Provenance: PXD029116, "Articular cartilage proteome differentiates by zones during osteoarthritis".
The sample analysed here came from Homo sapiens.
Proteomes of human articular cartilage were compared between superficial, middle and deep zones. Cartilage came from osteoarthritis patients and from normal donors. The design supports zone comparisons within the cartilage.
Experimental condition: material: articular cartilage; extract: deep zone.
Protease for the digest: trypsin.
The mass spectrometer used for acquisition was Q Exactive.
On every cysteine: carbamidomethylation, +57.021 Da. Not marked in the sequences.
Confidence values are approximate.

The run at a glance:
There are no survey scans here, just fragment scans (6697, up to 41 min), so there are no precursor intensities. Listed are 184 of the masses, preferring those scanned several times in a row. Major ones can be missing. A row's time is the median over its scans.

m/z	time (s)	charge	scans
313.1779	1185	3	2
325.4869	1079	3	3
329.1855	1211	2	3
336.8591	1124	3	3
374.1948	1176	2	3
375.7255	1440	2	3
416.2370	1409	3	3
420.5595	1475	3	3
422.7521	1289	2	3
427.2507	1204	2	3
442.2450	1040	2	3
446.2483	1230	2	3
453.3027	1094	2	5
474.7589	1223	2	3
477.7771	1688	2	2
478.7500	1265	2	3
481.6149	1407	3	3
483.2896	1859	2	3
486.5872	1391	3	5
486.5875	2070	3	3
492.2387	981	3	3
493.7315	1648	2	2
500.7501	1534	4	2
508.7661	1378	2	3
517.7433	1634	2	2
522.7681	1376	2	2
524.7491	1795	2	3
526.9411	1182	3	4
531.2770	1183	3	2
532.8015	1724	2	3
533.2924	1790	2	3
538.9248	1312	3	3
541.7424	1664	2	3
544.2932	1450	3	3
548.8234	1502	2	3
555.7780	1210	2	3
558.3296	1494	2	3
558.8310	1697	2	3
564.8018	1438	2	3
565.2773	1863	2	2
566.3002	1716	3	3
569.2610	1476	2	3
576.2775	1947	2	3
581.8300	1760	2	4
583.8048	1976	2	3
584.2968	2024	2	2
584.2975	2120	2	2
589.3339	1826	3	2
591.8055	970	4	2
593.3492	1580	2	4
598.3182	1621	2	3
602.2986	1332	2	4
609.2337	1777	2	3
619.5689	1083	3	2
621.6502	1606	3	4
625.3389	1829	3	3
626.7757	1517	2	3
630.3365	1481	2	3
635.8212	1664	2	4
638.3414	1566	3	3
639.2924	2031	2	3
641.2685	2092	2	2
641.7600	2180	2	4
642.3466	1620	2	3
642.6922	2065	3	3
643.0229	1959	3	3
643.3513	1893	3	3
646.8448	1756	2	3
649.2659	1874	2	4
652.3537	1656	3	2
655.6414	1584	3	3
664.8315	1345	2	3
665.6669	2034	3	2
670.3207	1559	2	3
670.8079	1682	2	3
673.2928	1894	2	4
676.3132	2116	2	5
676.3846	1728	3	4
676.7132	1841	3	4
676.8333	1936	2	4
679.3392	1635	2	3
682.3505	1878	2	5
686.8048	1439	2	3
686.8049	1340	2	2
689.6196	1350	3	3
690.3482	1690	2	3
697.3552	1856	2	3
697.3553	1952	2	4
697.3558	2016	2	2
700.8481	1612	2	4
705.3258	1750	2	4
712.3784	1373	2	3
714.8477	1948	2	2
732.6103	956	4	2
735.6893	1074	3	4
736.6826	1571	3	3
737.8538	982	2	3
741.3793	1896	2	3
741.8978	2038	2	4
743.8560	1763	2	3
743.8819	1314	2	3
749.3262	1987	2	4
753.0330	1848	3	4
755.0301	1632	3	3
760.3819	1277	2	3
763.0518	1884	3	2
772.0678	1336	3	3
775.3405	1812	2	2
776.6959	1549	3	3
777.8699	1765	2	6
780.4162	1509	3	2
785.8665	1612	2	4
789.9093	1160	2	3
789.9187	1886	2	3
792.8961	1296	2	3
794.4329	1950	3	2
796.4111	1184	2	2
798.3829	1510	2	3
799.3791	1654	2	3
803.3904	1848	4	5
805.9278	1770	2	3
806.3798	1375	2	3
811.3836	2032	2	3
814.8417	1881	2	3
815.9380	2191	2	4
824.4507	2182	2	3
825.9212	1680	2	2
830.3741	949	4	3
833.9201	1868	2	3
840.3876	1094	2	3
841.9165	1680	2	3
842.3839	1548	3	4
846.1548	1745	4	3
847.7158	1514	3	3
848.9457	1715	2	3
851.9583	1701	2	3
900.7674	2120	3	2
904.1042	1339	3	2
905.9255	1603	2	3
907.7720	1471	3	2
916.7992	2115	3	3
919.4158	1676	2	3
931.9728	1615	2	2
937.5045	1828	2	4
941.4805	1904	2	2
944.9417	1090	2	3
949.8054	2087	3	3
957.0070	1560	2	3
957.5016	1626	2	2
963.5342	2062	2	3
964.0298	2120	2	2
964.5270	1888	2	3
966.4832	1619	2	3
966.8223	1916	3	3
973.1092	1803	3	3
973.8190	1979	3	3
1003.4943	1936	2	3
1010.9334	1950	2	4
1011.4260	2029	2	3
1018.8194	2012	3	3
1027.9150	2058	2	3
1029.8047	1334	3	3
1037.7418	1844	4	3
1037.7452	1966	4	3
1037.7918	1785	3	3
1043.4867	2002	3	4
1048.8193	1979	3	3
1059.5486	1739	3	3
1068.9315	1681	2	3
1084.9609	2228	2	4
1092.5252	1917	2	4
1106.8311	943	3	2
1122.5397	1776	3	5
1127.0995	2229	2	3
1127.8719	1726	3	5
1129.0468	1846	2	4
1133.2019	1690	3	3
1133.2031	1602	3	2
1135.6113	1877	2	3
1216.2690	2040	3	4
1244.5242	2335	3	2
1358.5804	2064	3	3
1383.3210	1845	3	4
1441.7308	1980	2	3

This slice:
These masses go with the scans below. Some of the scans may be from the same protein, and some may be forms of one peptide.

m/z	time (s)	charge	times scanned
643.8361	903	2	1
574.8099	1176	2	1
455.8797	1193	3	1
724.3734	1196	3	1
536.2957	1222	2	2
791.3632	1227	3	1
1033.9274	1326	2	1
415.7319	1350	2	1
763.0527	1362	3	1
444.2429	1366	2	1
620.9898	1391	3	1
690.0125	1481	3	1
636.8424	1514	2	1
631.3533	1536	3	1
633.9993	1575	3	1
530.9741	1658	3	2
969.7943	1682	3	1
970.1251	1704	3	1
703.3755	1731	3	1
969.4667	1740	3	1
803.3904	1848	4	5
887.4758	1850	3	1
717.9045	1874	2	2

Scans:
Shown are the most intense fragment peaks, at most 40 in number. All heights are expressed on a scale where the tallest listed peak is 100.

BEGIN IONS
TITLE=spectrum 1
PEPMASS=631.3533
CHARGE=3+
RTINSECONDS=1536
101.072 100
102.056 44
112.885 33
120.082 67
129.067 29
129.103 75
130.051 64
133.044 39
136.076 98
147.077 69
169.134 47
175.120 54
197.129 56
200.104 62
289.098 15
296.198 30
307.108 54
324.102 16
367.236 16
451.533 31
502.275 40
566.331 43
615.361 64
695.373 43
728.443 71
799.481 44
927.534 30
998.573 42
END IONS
Sequence: PVVAAQEAQAQAILQQAR, probability 99%
What each peak is: 175.120 = y1; 502.275 = y4; 615.361 = y5; 728.443 = y6; 799.481 = y7; 927.534 = y8; 998.573 = y9; 197.129 = b2; 296.198 = b3; 367.236 = b4; 566.331 = b6; 695.373 = b7; 169.134 = a2; 200.104 = int(AQ); 101.072 = Q immonium; 102.056 = E immonium

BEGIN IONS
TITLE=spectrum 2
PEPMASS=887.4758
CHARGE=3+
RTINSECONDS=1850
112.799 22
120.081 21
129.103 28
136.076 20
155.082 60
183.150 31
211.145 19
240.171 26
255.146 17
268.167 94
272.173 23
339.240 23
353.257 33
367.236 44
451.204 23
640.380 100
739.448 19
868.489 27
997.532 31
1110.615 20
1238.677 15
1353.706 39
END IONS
Sequence: LPGLVFLYM(ox)EKN(deam)QLEEVPSALPR, probability 85%; alternatively LPGLVFLYM(ox)EKNQ(deam)LEEVPSALPR, probability 5%
What each peak is under the best match: 272.173 = y2; 640.380 = y6; 739.448 = y7; 868.489 = y8; 997.532 = y9; 1110.615 = y10; 1238.677 = y11; 1353.706 = y12; 211.145 = b2; 268.167 = b3; 255.146 = y2-NH3; 183.150 = a2; 240.171 = a3; 155.082 = int(PG); 367.236 = int(PGLV); 120.081 = F immonium; 136.076 = Y immonium

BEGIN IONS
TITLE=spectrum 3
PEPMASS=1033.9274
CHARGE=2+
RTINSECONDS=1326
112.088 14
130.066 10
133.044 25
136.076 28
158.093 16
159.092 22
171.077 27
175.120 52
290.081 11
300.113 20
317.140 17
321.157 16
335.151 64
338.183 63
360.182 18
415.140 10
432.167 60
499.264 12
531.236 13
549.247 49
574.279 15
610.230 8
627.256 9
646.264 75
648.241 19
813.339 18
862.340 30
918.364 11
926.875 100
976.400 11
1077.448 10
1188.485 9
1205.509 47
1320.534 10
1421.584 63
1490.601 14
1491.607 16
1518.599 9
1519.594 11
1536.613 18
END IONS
Sequence: VDCRN(deam)TDQTYWCEYR, probability 99%
What each peak is: 175.120 = y1; 338.183 = y2; 627.256 = y4; 813.339 = y5; 976.400 = y6; 1077.448 = y7; 1205.509 = y8; 1320.534 = y9; 1421.584 = y10; 1536.613 = y11; 926.875 = y13^2; 531.236 = b4; 646.264 = b5; 862.340 = b7; 158.093 = y1-NH3; 321.157 = y2-NH3; 610.230 = y4-NH3; 1188.485 = y8-NH3; 1518.599 = y11-H2O; 1519.594 = y11-NH3; 918.364 = y13-NH3^2; 290.081 = int(CE); 317.140 = int(CR); 432.167 = int(DCR); 112.088 = R-NH3 immonium; 133.044 = C(cam) immonium; 136.076 = Y immonium; 159.092 = W immonium

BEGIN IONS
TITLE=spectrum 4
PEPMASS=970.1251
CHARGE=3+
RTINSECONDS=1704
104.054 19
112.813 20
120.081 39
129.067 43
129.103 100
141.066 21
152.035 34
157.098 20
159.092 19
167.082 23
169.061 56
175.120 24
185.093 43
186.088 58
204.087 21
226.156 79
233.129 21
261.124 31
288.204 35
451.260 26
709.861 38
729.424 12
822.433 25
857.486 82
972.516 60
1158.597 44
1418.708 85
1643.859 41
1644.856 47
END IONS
Sequence: GQPSMCQAFAADPKPYWN(deam)QALQELR with an M+1 precursor, probability 45%; alternatively GQPSMCQ(deam)AFAADPKPYWN(deam)QALQELR, probability 40%; alternatively another sequence or form, probability 15%
Either deamidation, or the instrument picked a heavier isotope.
What each peak is under the best match: 175.120 = y1; 288.204 = y2; 729.424 = y6; 857.486 = y7; 972.516 = y8; 1158.597 = y9; 1418.708 = y11; 709.861 = y11^2; 1643.859 = y13; 822.433 = y13^2; 186.088 = b2; 169.061 = b2-NH3; 157.098 = int(PS-CO); 167.082 = int(PS-H2O); 185.093 = int(PS); 226.156 = int(PK); 233.129 = int(PY-CO); 261.124 = int(PY); 104.054 = M immonium; 120.081 = F immonium; 159.092 = W immonium; 1644.856 = y13+i

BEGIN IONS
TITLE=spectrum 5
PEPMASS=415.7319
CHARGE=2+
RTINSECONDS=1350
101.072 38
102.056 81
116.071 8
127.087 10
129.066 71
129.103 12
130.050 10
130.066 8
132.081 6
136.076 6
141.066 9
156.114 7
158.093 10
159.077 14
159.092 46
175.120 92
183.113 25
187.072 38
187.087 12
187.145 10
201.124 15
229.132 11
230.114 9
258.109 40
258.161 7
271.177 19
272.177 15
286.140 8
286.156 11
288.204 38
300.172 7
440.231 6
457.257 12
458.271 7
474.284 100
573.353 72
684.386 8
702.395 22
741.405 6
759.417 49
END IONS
Sequence: AGEVWLR, probability 99%
What each peak is: 175.120 = y1; 288.204 = y2; 474.284 = y3; 573.353 = y4; 702.395 = y5; 759.417 = y6; 129.066 = b2; 258.109 = b3; 158.093 = y1-NH3; 271.177 = y2-NH3; 457.257 = y3-NH3; 684.386 = y5-H2O; 741.405 = y6-H2O; 101.072 = a2; 230.114 = a3; 159.077 = int(GE-CO); 187.072 = int(GE); 258.161 = int(VW-CO); 272.177 = int(WL-CO); 286.140 = int(GEV); 286.156 = int(VW); 300.172 = int(WL); 102.056 = E immonium; 159.092 = W immonium

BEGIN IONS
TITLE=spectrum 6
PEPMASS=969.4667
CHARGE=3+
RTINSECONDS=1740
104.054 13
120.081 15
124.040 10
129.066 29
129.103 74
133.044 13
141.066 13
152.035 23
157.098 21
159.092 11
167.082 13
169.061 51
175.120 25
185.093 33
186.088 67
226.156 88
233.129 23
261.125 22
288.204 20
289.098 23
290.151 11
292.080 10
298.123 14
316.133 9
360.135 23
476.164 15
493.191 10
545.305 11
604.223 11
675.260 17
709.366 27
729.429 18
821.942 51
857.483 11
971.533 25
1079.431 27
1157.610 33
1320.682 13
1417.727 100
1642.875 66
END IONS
Sequence: GQPSMCQAFAADPKPYWNQALQELR, probability 90%
What each peak is: 175.120 = y1; 288.204 = y2; 545.305 = y4; 729.429 = y6; 857.483 = y7; 971.533 = y8; 1157.610 = y9; 1320.682 = y10; 1417.727 = y11; 709.366 = y11^2; 1642.875 = y13; 821.942 = y13^2; 186.088 = b2; 169.061 = b2-NH3; 157.098 = int(PS-CO); 167.082 = int(PS-H2O); 185.093 = int(PS); 226.156 = int(PK); 233.129 = int(PY-CO); 261.125 = int(PY); 289.098 = int(CQ); 290.151 = int(AFA); 292.080 = int(MC); 298.123 = int(PSM-H2O); 316.133 = int(PSM); 360.135 = int(CQA); 476.164 = int(PSMC); 604.223 = int(PSMCQ); 675.260 = int(PSMCQA); 104.054 = M immonium; 120.081 = F immonium; 133.044 = C(cam) immonium; 159.092 = W immonium

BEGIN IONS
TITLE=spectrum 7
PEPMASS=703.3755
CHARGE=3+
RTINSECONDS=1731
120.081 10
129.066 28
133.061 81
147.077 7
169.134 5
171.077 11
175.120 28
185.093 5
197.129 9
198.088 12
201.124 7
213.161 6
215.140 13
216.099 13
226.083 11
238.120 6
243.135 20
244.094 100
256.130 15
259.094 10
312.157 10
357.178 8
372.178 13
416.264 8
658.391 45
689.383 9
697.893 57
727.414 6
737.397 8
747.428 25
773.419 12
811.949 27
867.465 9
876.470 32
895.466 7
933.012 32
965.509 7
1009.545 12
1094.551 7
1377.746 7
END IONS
Sequence: N(deam)QLEEVPSALPRN(deam)LEQLR, probability 65%; alternatively NQ(deam)LEEVPSALPRN(deam)LEQLR, probability 30%
Positional isomers that this scan does not fully resolve.
What each peak is under the best match: 175.120 = y1; 416.264 = y3; 658.391 = y5; 773.419 = y6; 697.893 = y12^2; 747.428 = y13^2; 811.949 = y14^2; 876.470 = y15^2; 933.012 = y16^2; 244.094 = b2; 357.178 = b3; 1009.545 = y8-NH3; 1377.746 = y12-NH3; 689.383 = y12-NH3^2; 867.465 = y15-H2O^2; 226.083 = b2-H2O; 216.099 = a2; 169.134 = int(VP-CO); 185.093 = int(PS); 197.129 = int(VP); 215.140 = int(LE-CO); 238.120 = int(PSA-H2O); 243.135 = int(LE); 256.130 = int(PSA); 259.094 = int(EE); 372.178 = int(LEE)

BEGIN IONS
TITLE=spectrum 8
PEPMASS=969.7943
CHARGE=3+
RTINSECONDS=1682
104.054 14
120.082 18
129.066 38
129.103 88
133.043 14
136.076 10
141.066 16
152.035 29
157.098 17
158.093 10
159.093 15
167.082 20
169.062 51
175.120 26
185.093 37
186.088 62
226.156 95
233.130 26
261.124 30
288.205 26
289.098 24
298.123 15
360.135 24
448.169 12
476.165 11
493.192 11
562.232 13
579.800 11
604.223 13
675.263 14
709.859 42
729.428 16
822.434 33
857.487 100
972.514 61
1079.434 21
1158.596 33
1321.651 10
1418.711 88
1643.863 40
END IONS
Against scan 6, the neutral mass is about 0.98 Da heavier. Recurring here: scan 6's b2, y1, y2, y6 and y7. Shifted by that mass, divided by the ion's charge: that scan's y8 to 972.514, y9 to 1158.596, y10 to 1321.651, y11 to 1418.711, y11^2 to 709.859.
Sequence: GQPSMCQAFAADPKPYWN(deam)QALQELR, probability 90%
What each peak is: 175.120 = y1; 288.205 = y2; 729.428 = y6; 857.487 = y7; 972.514 = y8; 1158.596 = y9; 579.800 = y9^2; 1321.651 = y10; 1418.711 = y11; 709.859 = y11^2; 1643.863 = y13; 822.434 = y13^2; 186.088 = b2; 169.062 = b2-NH3; 158.093 = a2; 157.098 = int(PS-CO); 167.082 = int(PS-H2O); 185.093 = int(PS); 226.156 = int(PK); 233.130 = int(PY-CO); 261.124 = int(PY); 289.098 = int(CQ); 360.135 = int(CQA); 476.165 = int(PSMC); 562.232 = int(PYWN(deam)); 604.223 = int(PSMCQ); 675.263 = int(PSMCQA); 104.054 = M immonium; 120.082 = F immonium; 133.043 = C(cam) immonium; 136.076 = Y immonium; 159.093 = W immonium

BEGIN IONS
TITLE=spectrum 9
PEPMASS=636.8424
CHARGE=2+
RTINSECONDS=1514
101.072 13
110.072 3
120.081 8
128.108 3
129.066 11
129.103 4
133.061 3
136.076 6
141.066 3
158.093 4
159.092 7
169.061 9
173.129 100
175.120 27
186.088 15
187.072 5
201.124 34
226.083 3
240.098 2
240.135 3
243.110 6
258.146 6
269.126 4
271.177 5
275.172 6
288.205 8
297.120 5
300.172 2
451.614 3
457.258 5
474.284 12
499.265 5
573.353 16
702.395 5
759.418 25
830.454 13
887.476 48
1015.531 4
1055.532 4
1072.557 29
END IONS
Against scan 5, this peptide measures about 442.22 Da heavier. Shared peaks include scan 5's y1, y2, y3, y4, y5 and y6.
Sequence: SLGQGAGEVWLR, probability 99%
What each peak is: 175.120 = y1; 288.205 = y2; 474.284 = y3; 573.353 = y4; 702.395 = y5; 759.418 = y6; 830.454 = y7; 887.476 = y8; 1015.531 = y9; 1072.557 = y10; 201.124 = b2; 258.146 = b3; 158.093 = y1-NH3; 271.177 = y2-NH3; 457.258 = y3-NH3; 499.265 = y9-H2O^2; 1055.532 = y10-NH3; 240.135 = b3-H2O; 173.129 = a2; 129.066 = int(GA); 169.061 = int(GE-H2O); 186.088 = int(GQ); 187.072 = int(GE); 243.110 = int(GQG); 300.172 = int(WL); 101.072 = Q immonium; 159.092 = W immonium

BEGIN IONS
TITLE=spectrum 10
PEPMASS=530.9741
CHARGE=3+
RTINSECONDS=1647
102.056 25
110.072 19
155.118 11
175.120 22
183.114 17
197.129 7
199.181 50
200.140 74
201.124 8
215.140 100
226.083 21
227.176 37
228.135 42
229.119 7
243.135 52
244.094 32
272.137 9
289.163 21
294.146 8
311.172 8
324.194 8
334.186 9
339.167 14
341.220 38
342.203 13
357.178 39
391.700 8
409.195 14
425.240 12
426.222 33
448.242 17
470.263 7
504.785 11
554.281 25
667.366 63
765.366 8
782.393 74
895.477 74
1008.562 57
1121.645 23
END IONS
Sequence: LENLLLLDLQHNR, probability 99%
What each peak is: 175.120 = y1; 289.163 = y2; 426.222 = y3; 554.281 = y4; 667.366 = y5; 334.186 = y5^2; 782.393 = y6; 391.700 = y6^2; 895.477 = y7; 448.242 = y7^2; 1008.562 = y8; 504.785 = y8^2; 1121.645 = y9; 243.135 = b2; 357.178 = b3; 470.263 = b4; 272.137 = y2-NH3; 409.195 = y3-NH3; 765.366 = y6-NH3; 339.167 = b3-H2O; 215.140 = a2; 199.181 = int(LL-CO); 200.140 = int(NL-CO); 201.124 = int(LD-CO); 226.083 = int(EN-H2O); 227.176 = int(LL); 228.135 = int(NL); 229.119 = int(LD); 244.094 = int(EN); 341.220 = int(NLL); 342.203 = int(LLD); 102.056 = E immonium; 110.072 = H immonium

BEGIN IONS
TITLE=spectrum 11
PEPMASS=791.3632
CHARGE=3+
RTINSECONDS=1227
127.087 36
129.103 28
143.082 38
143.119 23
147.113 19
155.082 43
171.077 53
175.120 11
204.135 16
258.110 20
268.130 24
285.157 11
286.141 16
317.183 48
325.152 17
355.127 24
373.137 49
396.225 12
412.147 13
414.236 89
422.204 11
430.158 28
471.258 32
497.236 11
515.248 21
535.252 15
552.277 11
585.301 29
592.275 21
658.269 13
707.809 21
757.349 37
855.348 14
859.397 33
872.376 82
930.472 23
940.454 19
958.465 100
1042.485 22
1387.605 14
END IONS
Sequence: GPP(ox)GPP(ox)GPP(ox)GVP(ox)GSDGIDGDNGPP(ox)GK, probability 65%; alternatively another sequence or form, probability 35%
What each peak is: 147.113 = y1; 204.135 = y2; 317.183 = y3; 414.236 = y4; 471.258 = y5; 585.301 = y6; 757.349 = y8; 872.376 = y9; 1042.485 = y11; 707.809 = y15^2; 155.082 = b2; 268.130 = b3; 325.152 = b4; 422.204 = b5; 535.252 = b6; 592.275 = b7; 859.397 = b10; 958.465 = b11; 1387.605 = b16; 129.103 = y1-H2O; 396.225 = y4-H2O; 855.348 = y9-NH3; 940.454 = b11-H2O; 127.087 = a2; 930.472 = a11; 143.082 = int(P(ox)G-CO); 171.077 = int(P(ox)G); 258.110 = int(P(ox)GS); 286.141 = int(DGI); 373.137 = int(P(ox)GSD); 430.158 = int(P(ox)GSDG)

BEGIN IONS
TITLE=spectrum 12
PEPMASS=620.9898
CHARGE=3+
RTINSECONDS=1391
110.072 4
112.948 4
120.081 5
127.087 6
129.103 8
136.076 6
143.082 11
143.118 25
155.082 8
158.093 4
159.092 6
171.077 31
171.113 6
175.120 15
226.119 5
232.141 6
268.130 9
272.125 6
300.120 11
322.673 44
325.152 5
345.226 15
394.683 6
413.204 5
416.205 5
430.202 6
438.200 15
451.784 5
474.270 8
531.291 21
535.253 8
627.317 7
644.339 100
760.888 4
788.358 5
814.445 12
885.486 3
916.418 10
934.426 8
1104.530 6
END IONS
Sequence: GIP(ox)GPP(ox)GPP(ox)GTAGLP(ox)GELGR, probability 55%; alternatively another sequence or form, probability 45%
What each peak is: 175.120 = y1; 232.141 = y2; 345.226 = y3; 474.270 = y4; 531.291 = y5; 644.339 = y6; 322.673 = y6^2; 814.445 = y8; 885.486 = y9; 760.888 = y16^2; 171.113 = b2; 1104.530 = b13; 158.093 = y1-NH3; 143.118 = a2; 127.087 = int(GP-CO); 143.082 = int(P(ox)G-CO); 155.082 = int(GP); 171.077 = int(P(ox)G); 268.130 = int(P(ox)GP); 272.125 = int(P(ox)GT); 300.120 = int(P(ox)GE); 325.152 = int(GPP(ox)G); 413.204 = int(LP(ox)GE); 438.200 = int(P(ox)GPP(ox)G); 535.253 = int(P(ox)GPP(ox)GP)

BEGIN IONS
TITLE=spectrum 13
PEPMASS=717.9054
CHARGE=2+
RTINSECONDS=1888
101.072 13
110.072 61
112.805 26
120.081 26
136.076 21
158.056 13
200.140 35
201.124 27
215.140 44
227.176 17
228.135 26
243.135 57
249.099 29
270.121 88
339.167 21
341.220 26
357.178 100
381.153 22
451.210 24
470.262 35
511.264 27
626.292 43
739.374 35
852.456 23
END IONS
Relative to scan 10, this peptide measures about 156.10 Da lighter. The peaks in common include that scan's b2, b3 and b4. Moved by the same mass: scan 10's y3 to 270.121 (y2 here), y5 to 511.264 (y4 here), y6 to 626.292 (y5 here), y7 to 739.374 (y6 here), y8 to 852.456 (y7 here).
Sequence: LENLLLLDLQHN, probability 99%
What each peak is: 270.121 = y2; 511.264 = y4; 626.292 = y5; 739.374 = y6; 852.456 = y7; 243.135 = b2; 357.178 = b3; 470.262 = b4; 381.153 = y3-NH3; 339.167 = b3-H2O; 215.140 = a2; 200.140 = int(NL-CO); 227.176 = int(LL); 228.135 = int(NL); 341.220 = int(NLL); 101.072 = Q immonium; 110.072 = H immonium

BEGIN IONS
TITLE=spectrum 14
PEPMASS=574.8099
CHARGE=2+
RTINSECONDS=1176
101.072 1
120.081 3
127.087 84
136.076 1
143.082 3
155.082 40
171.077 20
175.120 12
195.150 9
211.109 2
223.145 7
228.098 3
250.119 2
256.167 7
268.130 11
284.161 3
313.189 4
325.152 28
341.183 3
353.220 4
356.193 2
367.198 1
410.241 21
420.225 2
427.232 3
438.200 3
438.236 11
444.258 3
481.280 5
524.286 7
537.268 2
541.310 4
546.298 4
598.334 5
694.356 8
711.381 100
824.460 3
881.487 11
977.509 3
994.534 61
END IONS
Sequence: GPP(ox)GIP(ox)GPP(ox)GVR, probability 75%; alternatively another sequence or form, probability 25%
What each peak is: 175.120 = y1; 444.258 = y4; 541.310 = y5; 598.334 = y6; 711.381 = y7; 356.193 = y7^2; 824.460 = y8; 881.487 = y9; 994.534 = y10; 546.298 = y11^2; 155.082 = b2; 268.130 = b3; 325.152 = b4; 438.236 = b5; 427.232 = y4-NH3; 524.286 = y5-NH3; 694.356 = y7-NH3; 977.509 = y10-NH3; 250.119 = b3-H2O; 420.225 = b5-H2O; 127.087 = a2; 410.241 = a5; 143.082 = int(P(ox)G-CO); 171.077 = int(P(ox)G); 211.109 = int(PP(ox)); 284.161 = int(P(ox)GI); 341.183 = int(GIP(ox)G); 367.198 = int(PP(ox)GV); 438.200 = int(P(ox)GPP(ox)G); 537.268 = int(P(ox)GPP(ox)GV)

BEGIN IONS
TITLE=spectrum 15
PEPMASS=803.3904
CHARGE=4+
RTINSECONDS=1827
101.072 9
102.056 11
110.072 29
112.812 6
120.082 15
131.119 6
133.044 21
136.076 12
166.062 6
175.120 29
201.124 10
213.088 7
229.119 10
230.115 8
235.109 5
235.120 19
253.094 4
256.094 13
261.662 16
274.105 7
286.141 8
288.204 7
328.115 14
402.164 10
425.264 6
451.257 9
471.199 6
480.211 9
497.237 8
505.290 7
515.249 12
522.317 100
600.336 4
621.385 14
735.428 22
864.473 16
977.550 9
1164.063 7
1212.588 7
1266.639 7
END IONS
Sequence: IN(deam)GTQICPN(deam)DLVAFHDFSSDLENVPHLR, probability 60%; alternatively IN(deam)GTQICPNDLVAFHDFSSDLENVPHLR with an M+1 precursor, probability 30%
Either deamidation, or the instrument picked a heavier isotope.
What each peak is under the best match: 175.120 = y1; 288.204 = y2; 425.264 = y3; 522.317 = y4; 261.662 = y4^2; 621.385 = y5; 735.428 = y6; 864.473 = y7; 977.550 = y8; 1266.639 = y11; 229.119 = b2; 286.141 = b3; 515.249 = b5; 505.290 = y4-NH3; 497.237 = b5-H2O; 201.124 = a2; 213.088 = int(PN(deam)); 230.115 = int(TQ); 235.109 = int(FS); 235.120 = int(PH); 253.094 = int(HD); 256.094 = int(N(deam)GT-H2O); 274.105 = int(N(deam)GT); 328.115 = int(PN(deam)D); 402.164 = int(N(deam)GTQ); 471.199 = int(AFHD); 101.072 = Q immonium; 102.056 = E immonium; 110.072 = H immonium; 120.082 = F immonium; 133.044 = C(cam) immonium

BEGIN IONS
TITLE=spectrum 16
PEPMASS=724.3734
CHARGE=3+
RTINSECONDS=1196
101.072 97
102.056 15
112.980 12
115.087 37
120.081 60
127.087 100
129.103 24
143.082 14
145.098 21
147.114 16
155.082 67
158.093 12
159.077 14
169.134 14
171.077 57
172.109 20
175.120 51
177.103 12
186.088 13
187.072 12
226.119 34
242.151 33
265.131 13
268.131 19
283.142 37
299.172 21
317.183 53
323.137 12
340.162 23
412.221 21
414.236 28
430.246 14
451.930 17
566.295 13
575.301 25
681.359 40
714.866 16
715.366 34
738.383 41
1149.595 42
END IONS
Sequence: GPQGPQGPVGFP(ox)GP(ox)KGPP(ox)GPP(ox)GK, probability 40%; alternatively another sequence or form, probability 60%
What each peak is: 147.114 = y1; 317.183 = y3; 414.236 = y4; 681.359 = y7; 738.383 = y8; 1149.595 = y12; 575.301 = y12^2; 155.082 = b2; 283.142 = b3; 340.162 = b4; 129.103 = y1-H2O; 299.172 = y3-H2O; 265.131 = b3-H2O; 323.137 = b4-NH3; 127.087 = a2; 143.082 = int(P(ox)G-CO); 158.093 = int(QG-CO); 171.077 = int(P(ox)G); 186.088 = int(QG); 226.119 = int(PQ); 242.151 = int(P(ox)K); 268.131 = int(GPP(ox)); 412.221 = int(P(ox)GP(ox)K); 566.295 = int(P(ox)GP(ox)KGP); 101.072 = Q immonium; 120.081 = F immonium

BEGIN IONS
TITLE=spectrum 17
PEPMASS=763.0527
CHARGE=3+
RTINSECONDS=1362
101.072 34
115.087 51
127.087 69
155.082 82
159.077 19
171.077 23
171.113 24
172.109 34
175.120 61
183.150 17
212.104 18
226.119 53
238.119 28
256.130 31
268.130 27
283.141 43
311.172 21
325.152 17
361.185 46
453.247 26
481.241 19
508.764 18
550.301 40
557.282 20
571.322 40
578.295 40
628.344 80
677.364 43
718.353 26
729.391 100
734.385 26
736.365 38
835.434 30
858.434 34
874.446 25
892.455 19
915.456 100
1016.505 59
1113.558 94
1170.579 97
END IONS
Sequence: TGPP(ox)GPGGVVGPQGPTGETGPIGER, probability 35%; alternatively TGPPGP(ox)GGVVGPQGPTGETGPIGER, probability 35%; alternatively another sequence or form, probability 30%
Positional isomers that this scan does not fully resolve.
What each peak is under the best match: 175.120 = y1; 361.185 = y3; 571.322 = y5; 628.344 = y6; 729.391 = y7; 858.434 = y8; 915.456 = y9; 1016.505 = y10; 1113.558 = y11; 557.282 = y11^2; 1170.579 = y12; 159.077 = b2; 256.130 = b3; 736.365 = b9; 835.434 = b10; 892.455 = b11; 238.119 = b3-H2O; 718.353 = b9-H2O; 874.446 = b11-H2O; 127.087 = int(GP-CO); 155.082 = int(GP); 171.077 = int(P(ox)G); 171.113 = int(IG); 212.104 = int(GPG); 226.119 = int(PQ); 268.130 = int(GPP(ox)); 283.141 = int(GPQ); 311.172 = int(PGGV); 325.152 = int(GPP(ox)G); 481.241 = int(PQGPT); 101.072 = Q immonium

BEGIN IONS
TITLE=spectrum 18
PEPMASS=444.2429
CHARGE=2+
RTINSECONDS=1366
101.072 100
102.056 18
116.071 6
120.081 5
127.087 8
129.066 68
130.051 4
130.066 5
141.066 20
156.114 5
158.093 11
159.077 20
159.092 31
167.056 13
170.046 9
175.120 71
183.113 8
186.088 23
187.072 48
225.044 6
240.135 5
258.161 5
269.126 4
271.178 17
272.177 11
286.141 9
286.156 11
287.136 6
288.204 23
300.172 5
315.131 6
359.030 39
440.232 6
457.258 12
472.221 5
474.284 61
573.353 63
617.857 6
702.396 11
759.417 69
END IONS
Compared with scan 5, this peptide measures about 57.02 Da heavier. Recurring here: that scan's y1, y2, y3, y4, y5 and y6. Moved by the same mass: scan 5's b2 to 186.088 (b3 here), b3 to 315.131 (b4 here).
Sequence: GAGEVWLR, probability 99%
What each peak is: 175.120 = y1; 288.204 = y2; 474.284 = y3; 573.353 = y4; 702.396 = y5; 759.417 = y6; 129.066 = b2; 186.088 = b3; 315.131 = b4; 271.178 = y2-NH3; 457.258 = y3-NH3; 101.072 = a2; 158.093 = a3; 287.136 = a4; 159.077 = int(GE-CO); 187.072 = int(GE); 258.161 = int(VW-CO); 272.177 = int(WL-CO); 286.141 = int(GEV); 286.156 = int(VW); 300.172 = int(WL); 472.221 = int(GEVW); 102.056 = E immonium; 159.092 = W immonium

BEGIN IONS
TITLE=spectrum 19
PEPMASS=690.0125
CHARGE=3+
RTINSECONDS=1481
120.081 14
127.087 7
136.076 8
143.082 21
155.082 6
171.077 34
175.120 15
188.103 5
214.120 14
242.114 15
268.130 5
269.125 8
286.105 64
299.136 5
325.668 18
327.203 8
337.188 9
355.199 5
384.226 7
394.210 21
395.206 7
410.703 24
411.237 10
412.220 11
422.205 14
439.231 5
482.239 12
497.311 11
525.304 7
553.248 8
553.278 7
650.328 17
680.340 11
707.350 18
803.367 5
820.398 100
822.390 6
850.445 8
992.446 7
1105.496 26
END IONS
Sequence: GPNGLP(ox)GAIGLP(ox)GDP(ox)GPASYGR, probability 70%; alternatively another sequence or form, probability 30%
What each peak is: 175.120 = y1; 395.206 = y3; 482.239 = y4; 553.278 = y5; 650.328 = y6; 325.668 = y6^2; 707.350 = y7; 820.398 = y8; 410.703 = y8^2; 992.446 = y10; 1105.496 = y11; 553.248 = y11^2; 155.082 = b2; 269.125 = b3; 439.231 = b5; 680.340 = b8; 850.445 = b10; 803.367 = y8-NH3; 422.205 = b5-NH3; 127.087 = a2; 411.237 = a5; 143.082 = int(P(ox)G-CO); 171.077 = int(P(ox)G); 242.114 = int(P(ox)GA); 268.130 = int(P(ox)GP); 286.105 = int(P(ox)GD); 355.199 = int(LP(ox)GA); 412.220 = int(P(ox)GAIG); 525.304 = int(P(ox)GAIGL); 136.076 = Y immonium

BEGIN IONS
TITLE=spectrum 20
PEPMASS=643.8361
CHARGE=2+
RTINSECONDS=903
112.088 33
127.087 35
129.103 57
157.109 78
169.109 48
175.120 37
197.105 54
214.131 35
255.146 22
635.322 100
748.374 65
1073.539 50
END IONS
Sequence: RGPP(ox)GPP(ox)GPP(ox)GPR, probability 30%; alternatively another sequence or form, probability 70%
What each peak is: 175.120 = y1; 1073.539 = y11; 214.131 = b2; 748.374 = b8; 157.109 = y1-H2O; 255.146 = y2-NH3; 197.105 = b2-NH3; 635.322 = precursor-NH3^2; 112.088 = R-NH3 immonium

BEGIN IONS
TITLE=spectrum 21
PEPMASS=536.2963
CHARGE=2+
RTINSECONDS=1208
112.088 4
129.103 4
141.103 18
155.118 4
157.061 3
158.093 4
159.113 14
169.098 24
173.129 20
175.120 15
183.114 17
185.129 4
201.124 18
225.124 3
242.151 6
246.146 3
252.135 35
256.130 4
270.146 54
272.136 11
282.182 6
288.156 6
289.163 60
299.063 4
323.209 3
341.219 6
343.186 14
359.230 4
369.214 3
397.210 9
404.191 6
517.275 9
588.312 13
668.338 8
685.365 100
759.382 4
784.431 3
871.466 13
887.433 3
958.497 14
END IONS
Sequence: ISSVPAIN(deam)NR, probability 99%
What each peak is: 175.120 = y1; 289.163 = y2; 404.191 = y3; 517.275 = y4; 588.312 = y5; 685.365 = y6; 343.186 = y6^2; 784.431 = y7; 871.466 = y8; 958.497 = y9; 201.124 = b2; 288.156 = b3; 158.093 = y1-NH3; 272.136 = y2-NH3; 668.338 = y6-NH3; 183.114 = b2-H2O; 270.146 = b3-H2O; 369.214 = b4-H2O; 173.129 = a2; 141.103 = int(PA-CO); 169.098 = int(PA); 185.129 = int(AI); 282.182 = int(PAI); 397.210 = int(PAIN(deam)); 112.088 = R-NH3 immonium

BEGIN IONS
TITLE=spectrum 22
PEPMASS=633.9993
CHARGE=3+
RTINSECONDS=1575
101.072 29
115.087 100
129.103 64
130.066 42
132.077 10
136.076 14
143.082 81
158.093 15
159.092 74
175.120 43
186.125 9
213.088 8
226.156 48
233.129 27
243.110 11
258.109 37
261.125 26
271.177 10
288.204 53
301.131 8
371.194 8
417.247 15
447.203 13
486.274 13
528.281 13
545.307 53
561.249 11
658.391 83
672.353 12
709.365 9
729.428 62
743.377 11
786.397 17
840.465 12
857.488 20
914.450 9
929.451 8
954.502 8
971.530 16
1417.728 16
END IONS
Against scan 6, the neutral mass is about 1006.40 Da lighter. Recurring here: that scan's y1, y2, y4, y6, y7, y8, y11 and y11^2.
Sequence: AADPKPYWNQALQELR, probability 99%
What each peak is: 175.120 = y1; 288.204 = y2; 417.247 = y3; 545.307 = y4; 658.391 = y5; 729.428 = y6; 857.488 = y7; 971.530 = y8; 1417.728 = y11; 709.365 = y11^2; 143.082 = b2; 258.109 = b3; 743.377 = b7; 929.451 = b8; 158.093 = y1-NH3; 271.177 = y2-NH3; 528.281 = y4-NH3; 840.465 = y7-NH3; 954.502 = y8-NH3; 233.129 = b5-H2O^2; 115.087 = a2; 213.088 = int(DP); 226.156 = int(PK); 243.110 = int(NQ); 261.125 = int(PY); 301.131 = int(WN); 371.194 = int(LQE); 447.203 = int(PYW); 486.274 = int(PKPY); 561.249 = int(PYWN); 672.353 = int(PKPYW); 786.397 = int(PKPYWN); 101.072 = Q immonium; 136.076 = Y immonium; 159.092 = W immonium

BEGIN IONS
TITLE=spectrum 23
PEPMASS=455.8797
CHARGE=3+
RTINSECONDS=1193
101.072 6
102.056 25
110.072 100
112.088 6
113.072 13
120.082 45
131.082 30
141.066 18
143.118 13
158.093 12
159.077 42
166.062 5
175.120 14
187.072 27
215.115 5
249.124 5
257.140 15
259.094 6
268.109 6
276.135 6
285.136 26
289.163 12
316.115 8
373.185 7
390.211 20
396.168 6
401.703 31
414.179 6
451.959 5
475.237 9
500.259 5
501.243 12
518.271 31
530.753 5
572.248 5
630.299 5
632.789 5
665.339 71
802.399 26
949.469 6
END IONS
Sequence: TGEEFHFQTGGR, probability 99%
What each peak is: 175.120 = y1; 289.163 = y3; 390.211 = y4; 518.271 = y5; 665.339 = y6; 802.399 = y7; 401.703 = y7^2; 949.469 = y8; 475.237 = y8^2; 632.789 = y11^2; 159.077 = b2; 158.093 = y1-NH3; 215.115 = y2-NH3; 373.185 = y4-NH3; 500.259 = y5-H2O; 501.243 = y5-NH3; 530.753 = y9-H2O^2; 141.066 = b2-H2O; 131.082 = a2; 187.072 = int(GE); 257.140 = int(FH-CO); 259.094 = int(EE); 276.135 = int(FQ); 285.136 = int(FH); 316.115 = int(GEE); 396.168 = int(EFH-H2O); 414.179 = int(EFH); 101.072 = Q immonium; 102.056 = E immonium; 110.072 = H immonium; 112.088 = R-NH3 immonium; 120.082 = F immonium

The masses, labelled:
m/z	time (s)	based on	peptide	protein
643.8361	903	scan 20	RGPP(ox)GPP(ox)GPP(ox)GPR (only a guess)	COL9A1 (or a close relative), if the peptide is right
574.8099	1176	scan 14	GPP(ox)GIP(ox)GPP(ox)GVR (uncertain)	COL11A2, if the peptide is right
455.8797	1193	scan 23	TGEEFHFQTGGR	FGFBP2
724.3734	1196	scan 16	GPQGPQGPVGFP(ox)GP(ox)KGPP(ox)GPP(ox)GK (only a guess)	COL11A1, if the peptide is right
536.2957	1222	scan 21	ISSVPAIN(deam)NR	PRELP
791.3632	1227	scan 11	GPP(ox)GPP(ox)GPP(ox)GVP(ox)GSDGIDGDNGPP(ox)GK (uncertain)	COL9A2, if the peptide is right
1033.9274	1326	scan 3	VDCRN(deam)TDQTYWCEYR	FGFBP2
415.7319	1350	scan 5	AGEVWLR	FGFBP2
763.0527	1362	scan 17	TGPP(ox)GPGGVVGPQGPTGETGPIGER (only a guess)	COL11A1, if the peptide is right
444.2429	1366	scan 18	GAGEVWLR	FGFBP2
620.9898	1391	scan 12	GIP(ox)GPP(ox)GPP(ox)GTAGLP(ox)GELGR (uncertain)	COL9A1, if the peptide is right
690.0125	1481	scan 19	GPNGLP(ox)GAIGLP(ox)GDP(ox)GPASYGR (uncertain)	COL9A1, if the peptide is right
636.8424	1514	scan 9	SLGQGAGEVWLR	FGFBP2
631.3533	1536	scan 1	PVVAAQEAQAQAILQQAR	COL11A2
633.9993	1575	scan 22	AADPKPYWNQALQELR	FGFBP2
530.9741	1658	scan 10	LENLLLLDLQHNR	PRELP
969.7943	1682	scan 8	GQPSMCQAFAADPKPYWN(deam)QALQELR	FGFBP2
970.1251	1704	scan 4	GQPSMCQAFAADPKPYWN(deam)QALQELR with an M+1 precursor (only a guess)	FGFBP2, if the peptide is right
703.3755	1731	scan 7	N(deam)QLEEVPSALPRN(deam)LEQLR (site uncertain)	PRELP
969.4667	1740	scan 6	GQPSMCQAFAADPKPYWNQALQELR	FGFBP2
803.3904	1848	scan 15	IN(deam)GTQICPN(deam)DLVAFHDFSSDLENVPHLR (uncertain)	PRELP
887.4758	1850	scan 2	LPGLVFLYM(ox)EKN(deam)QLEEVPSALPR	PRELP
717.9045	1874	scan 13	LENLLLLDLQHN	PRELP

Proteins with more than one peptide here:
- Scans 2, 7, 10, 13, 15 and 21: 6 peptides of Prolargin (PRELP, P51888). These scans cover residues 149-177, 194-206, 303-312 and 326-353 of its 382 residues.
- Scans 3, 5, 6, 8, 9, 18, 22 and 23: 7 peptides of Fibroblast growth factor-binding protein 2 (FGFBP2, Q9BYJ0). These scans cover residues 29-40 and 49-100 of its 223 residues. Scan 4 may belong here too.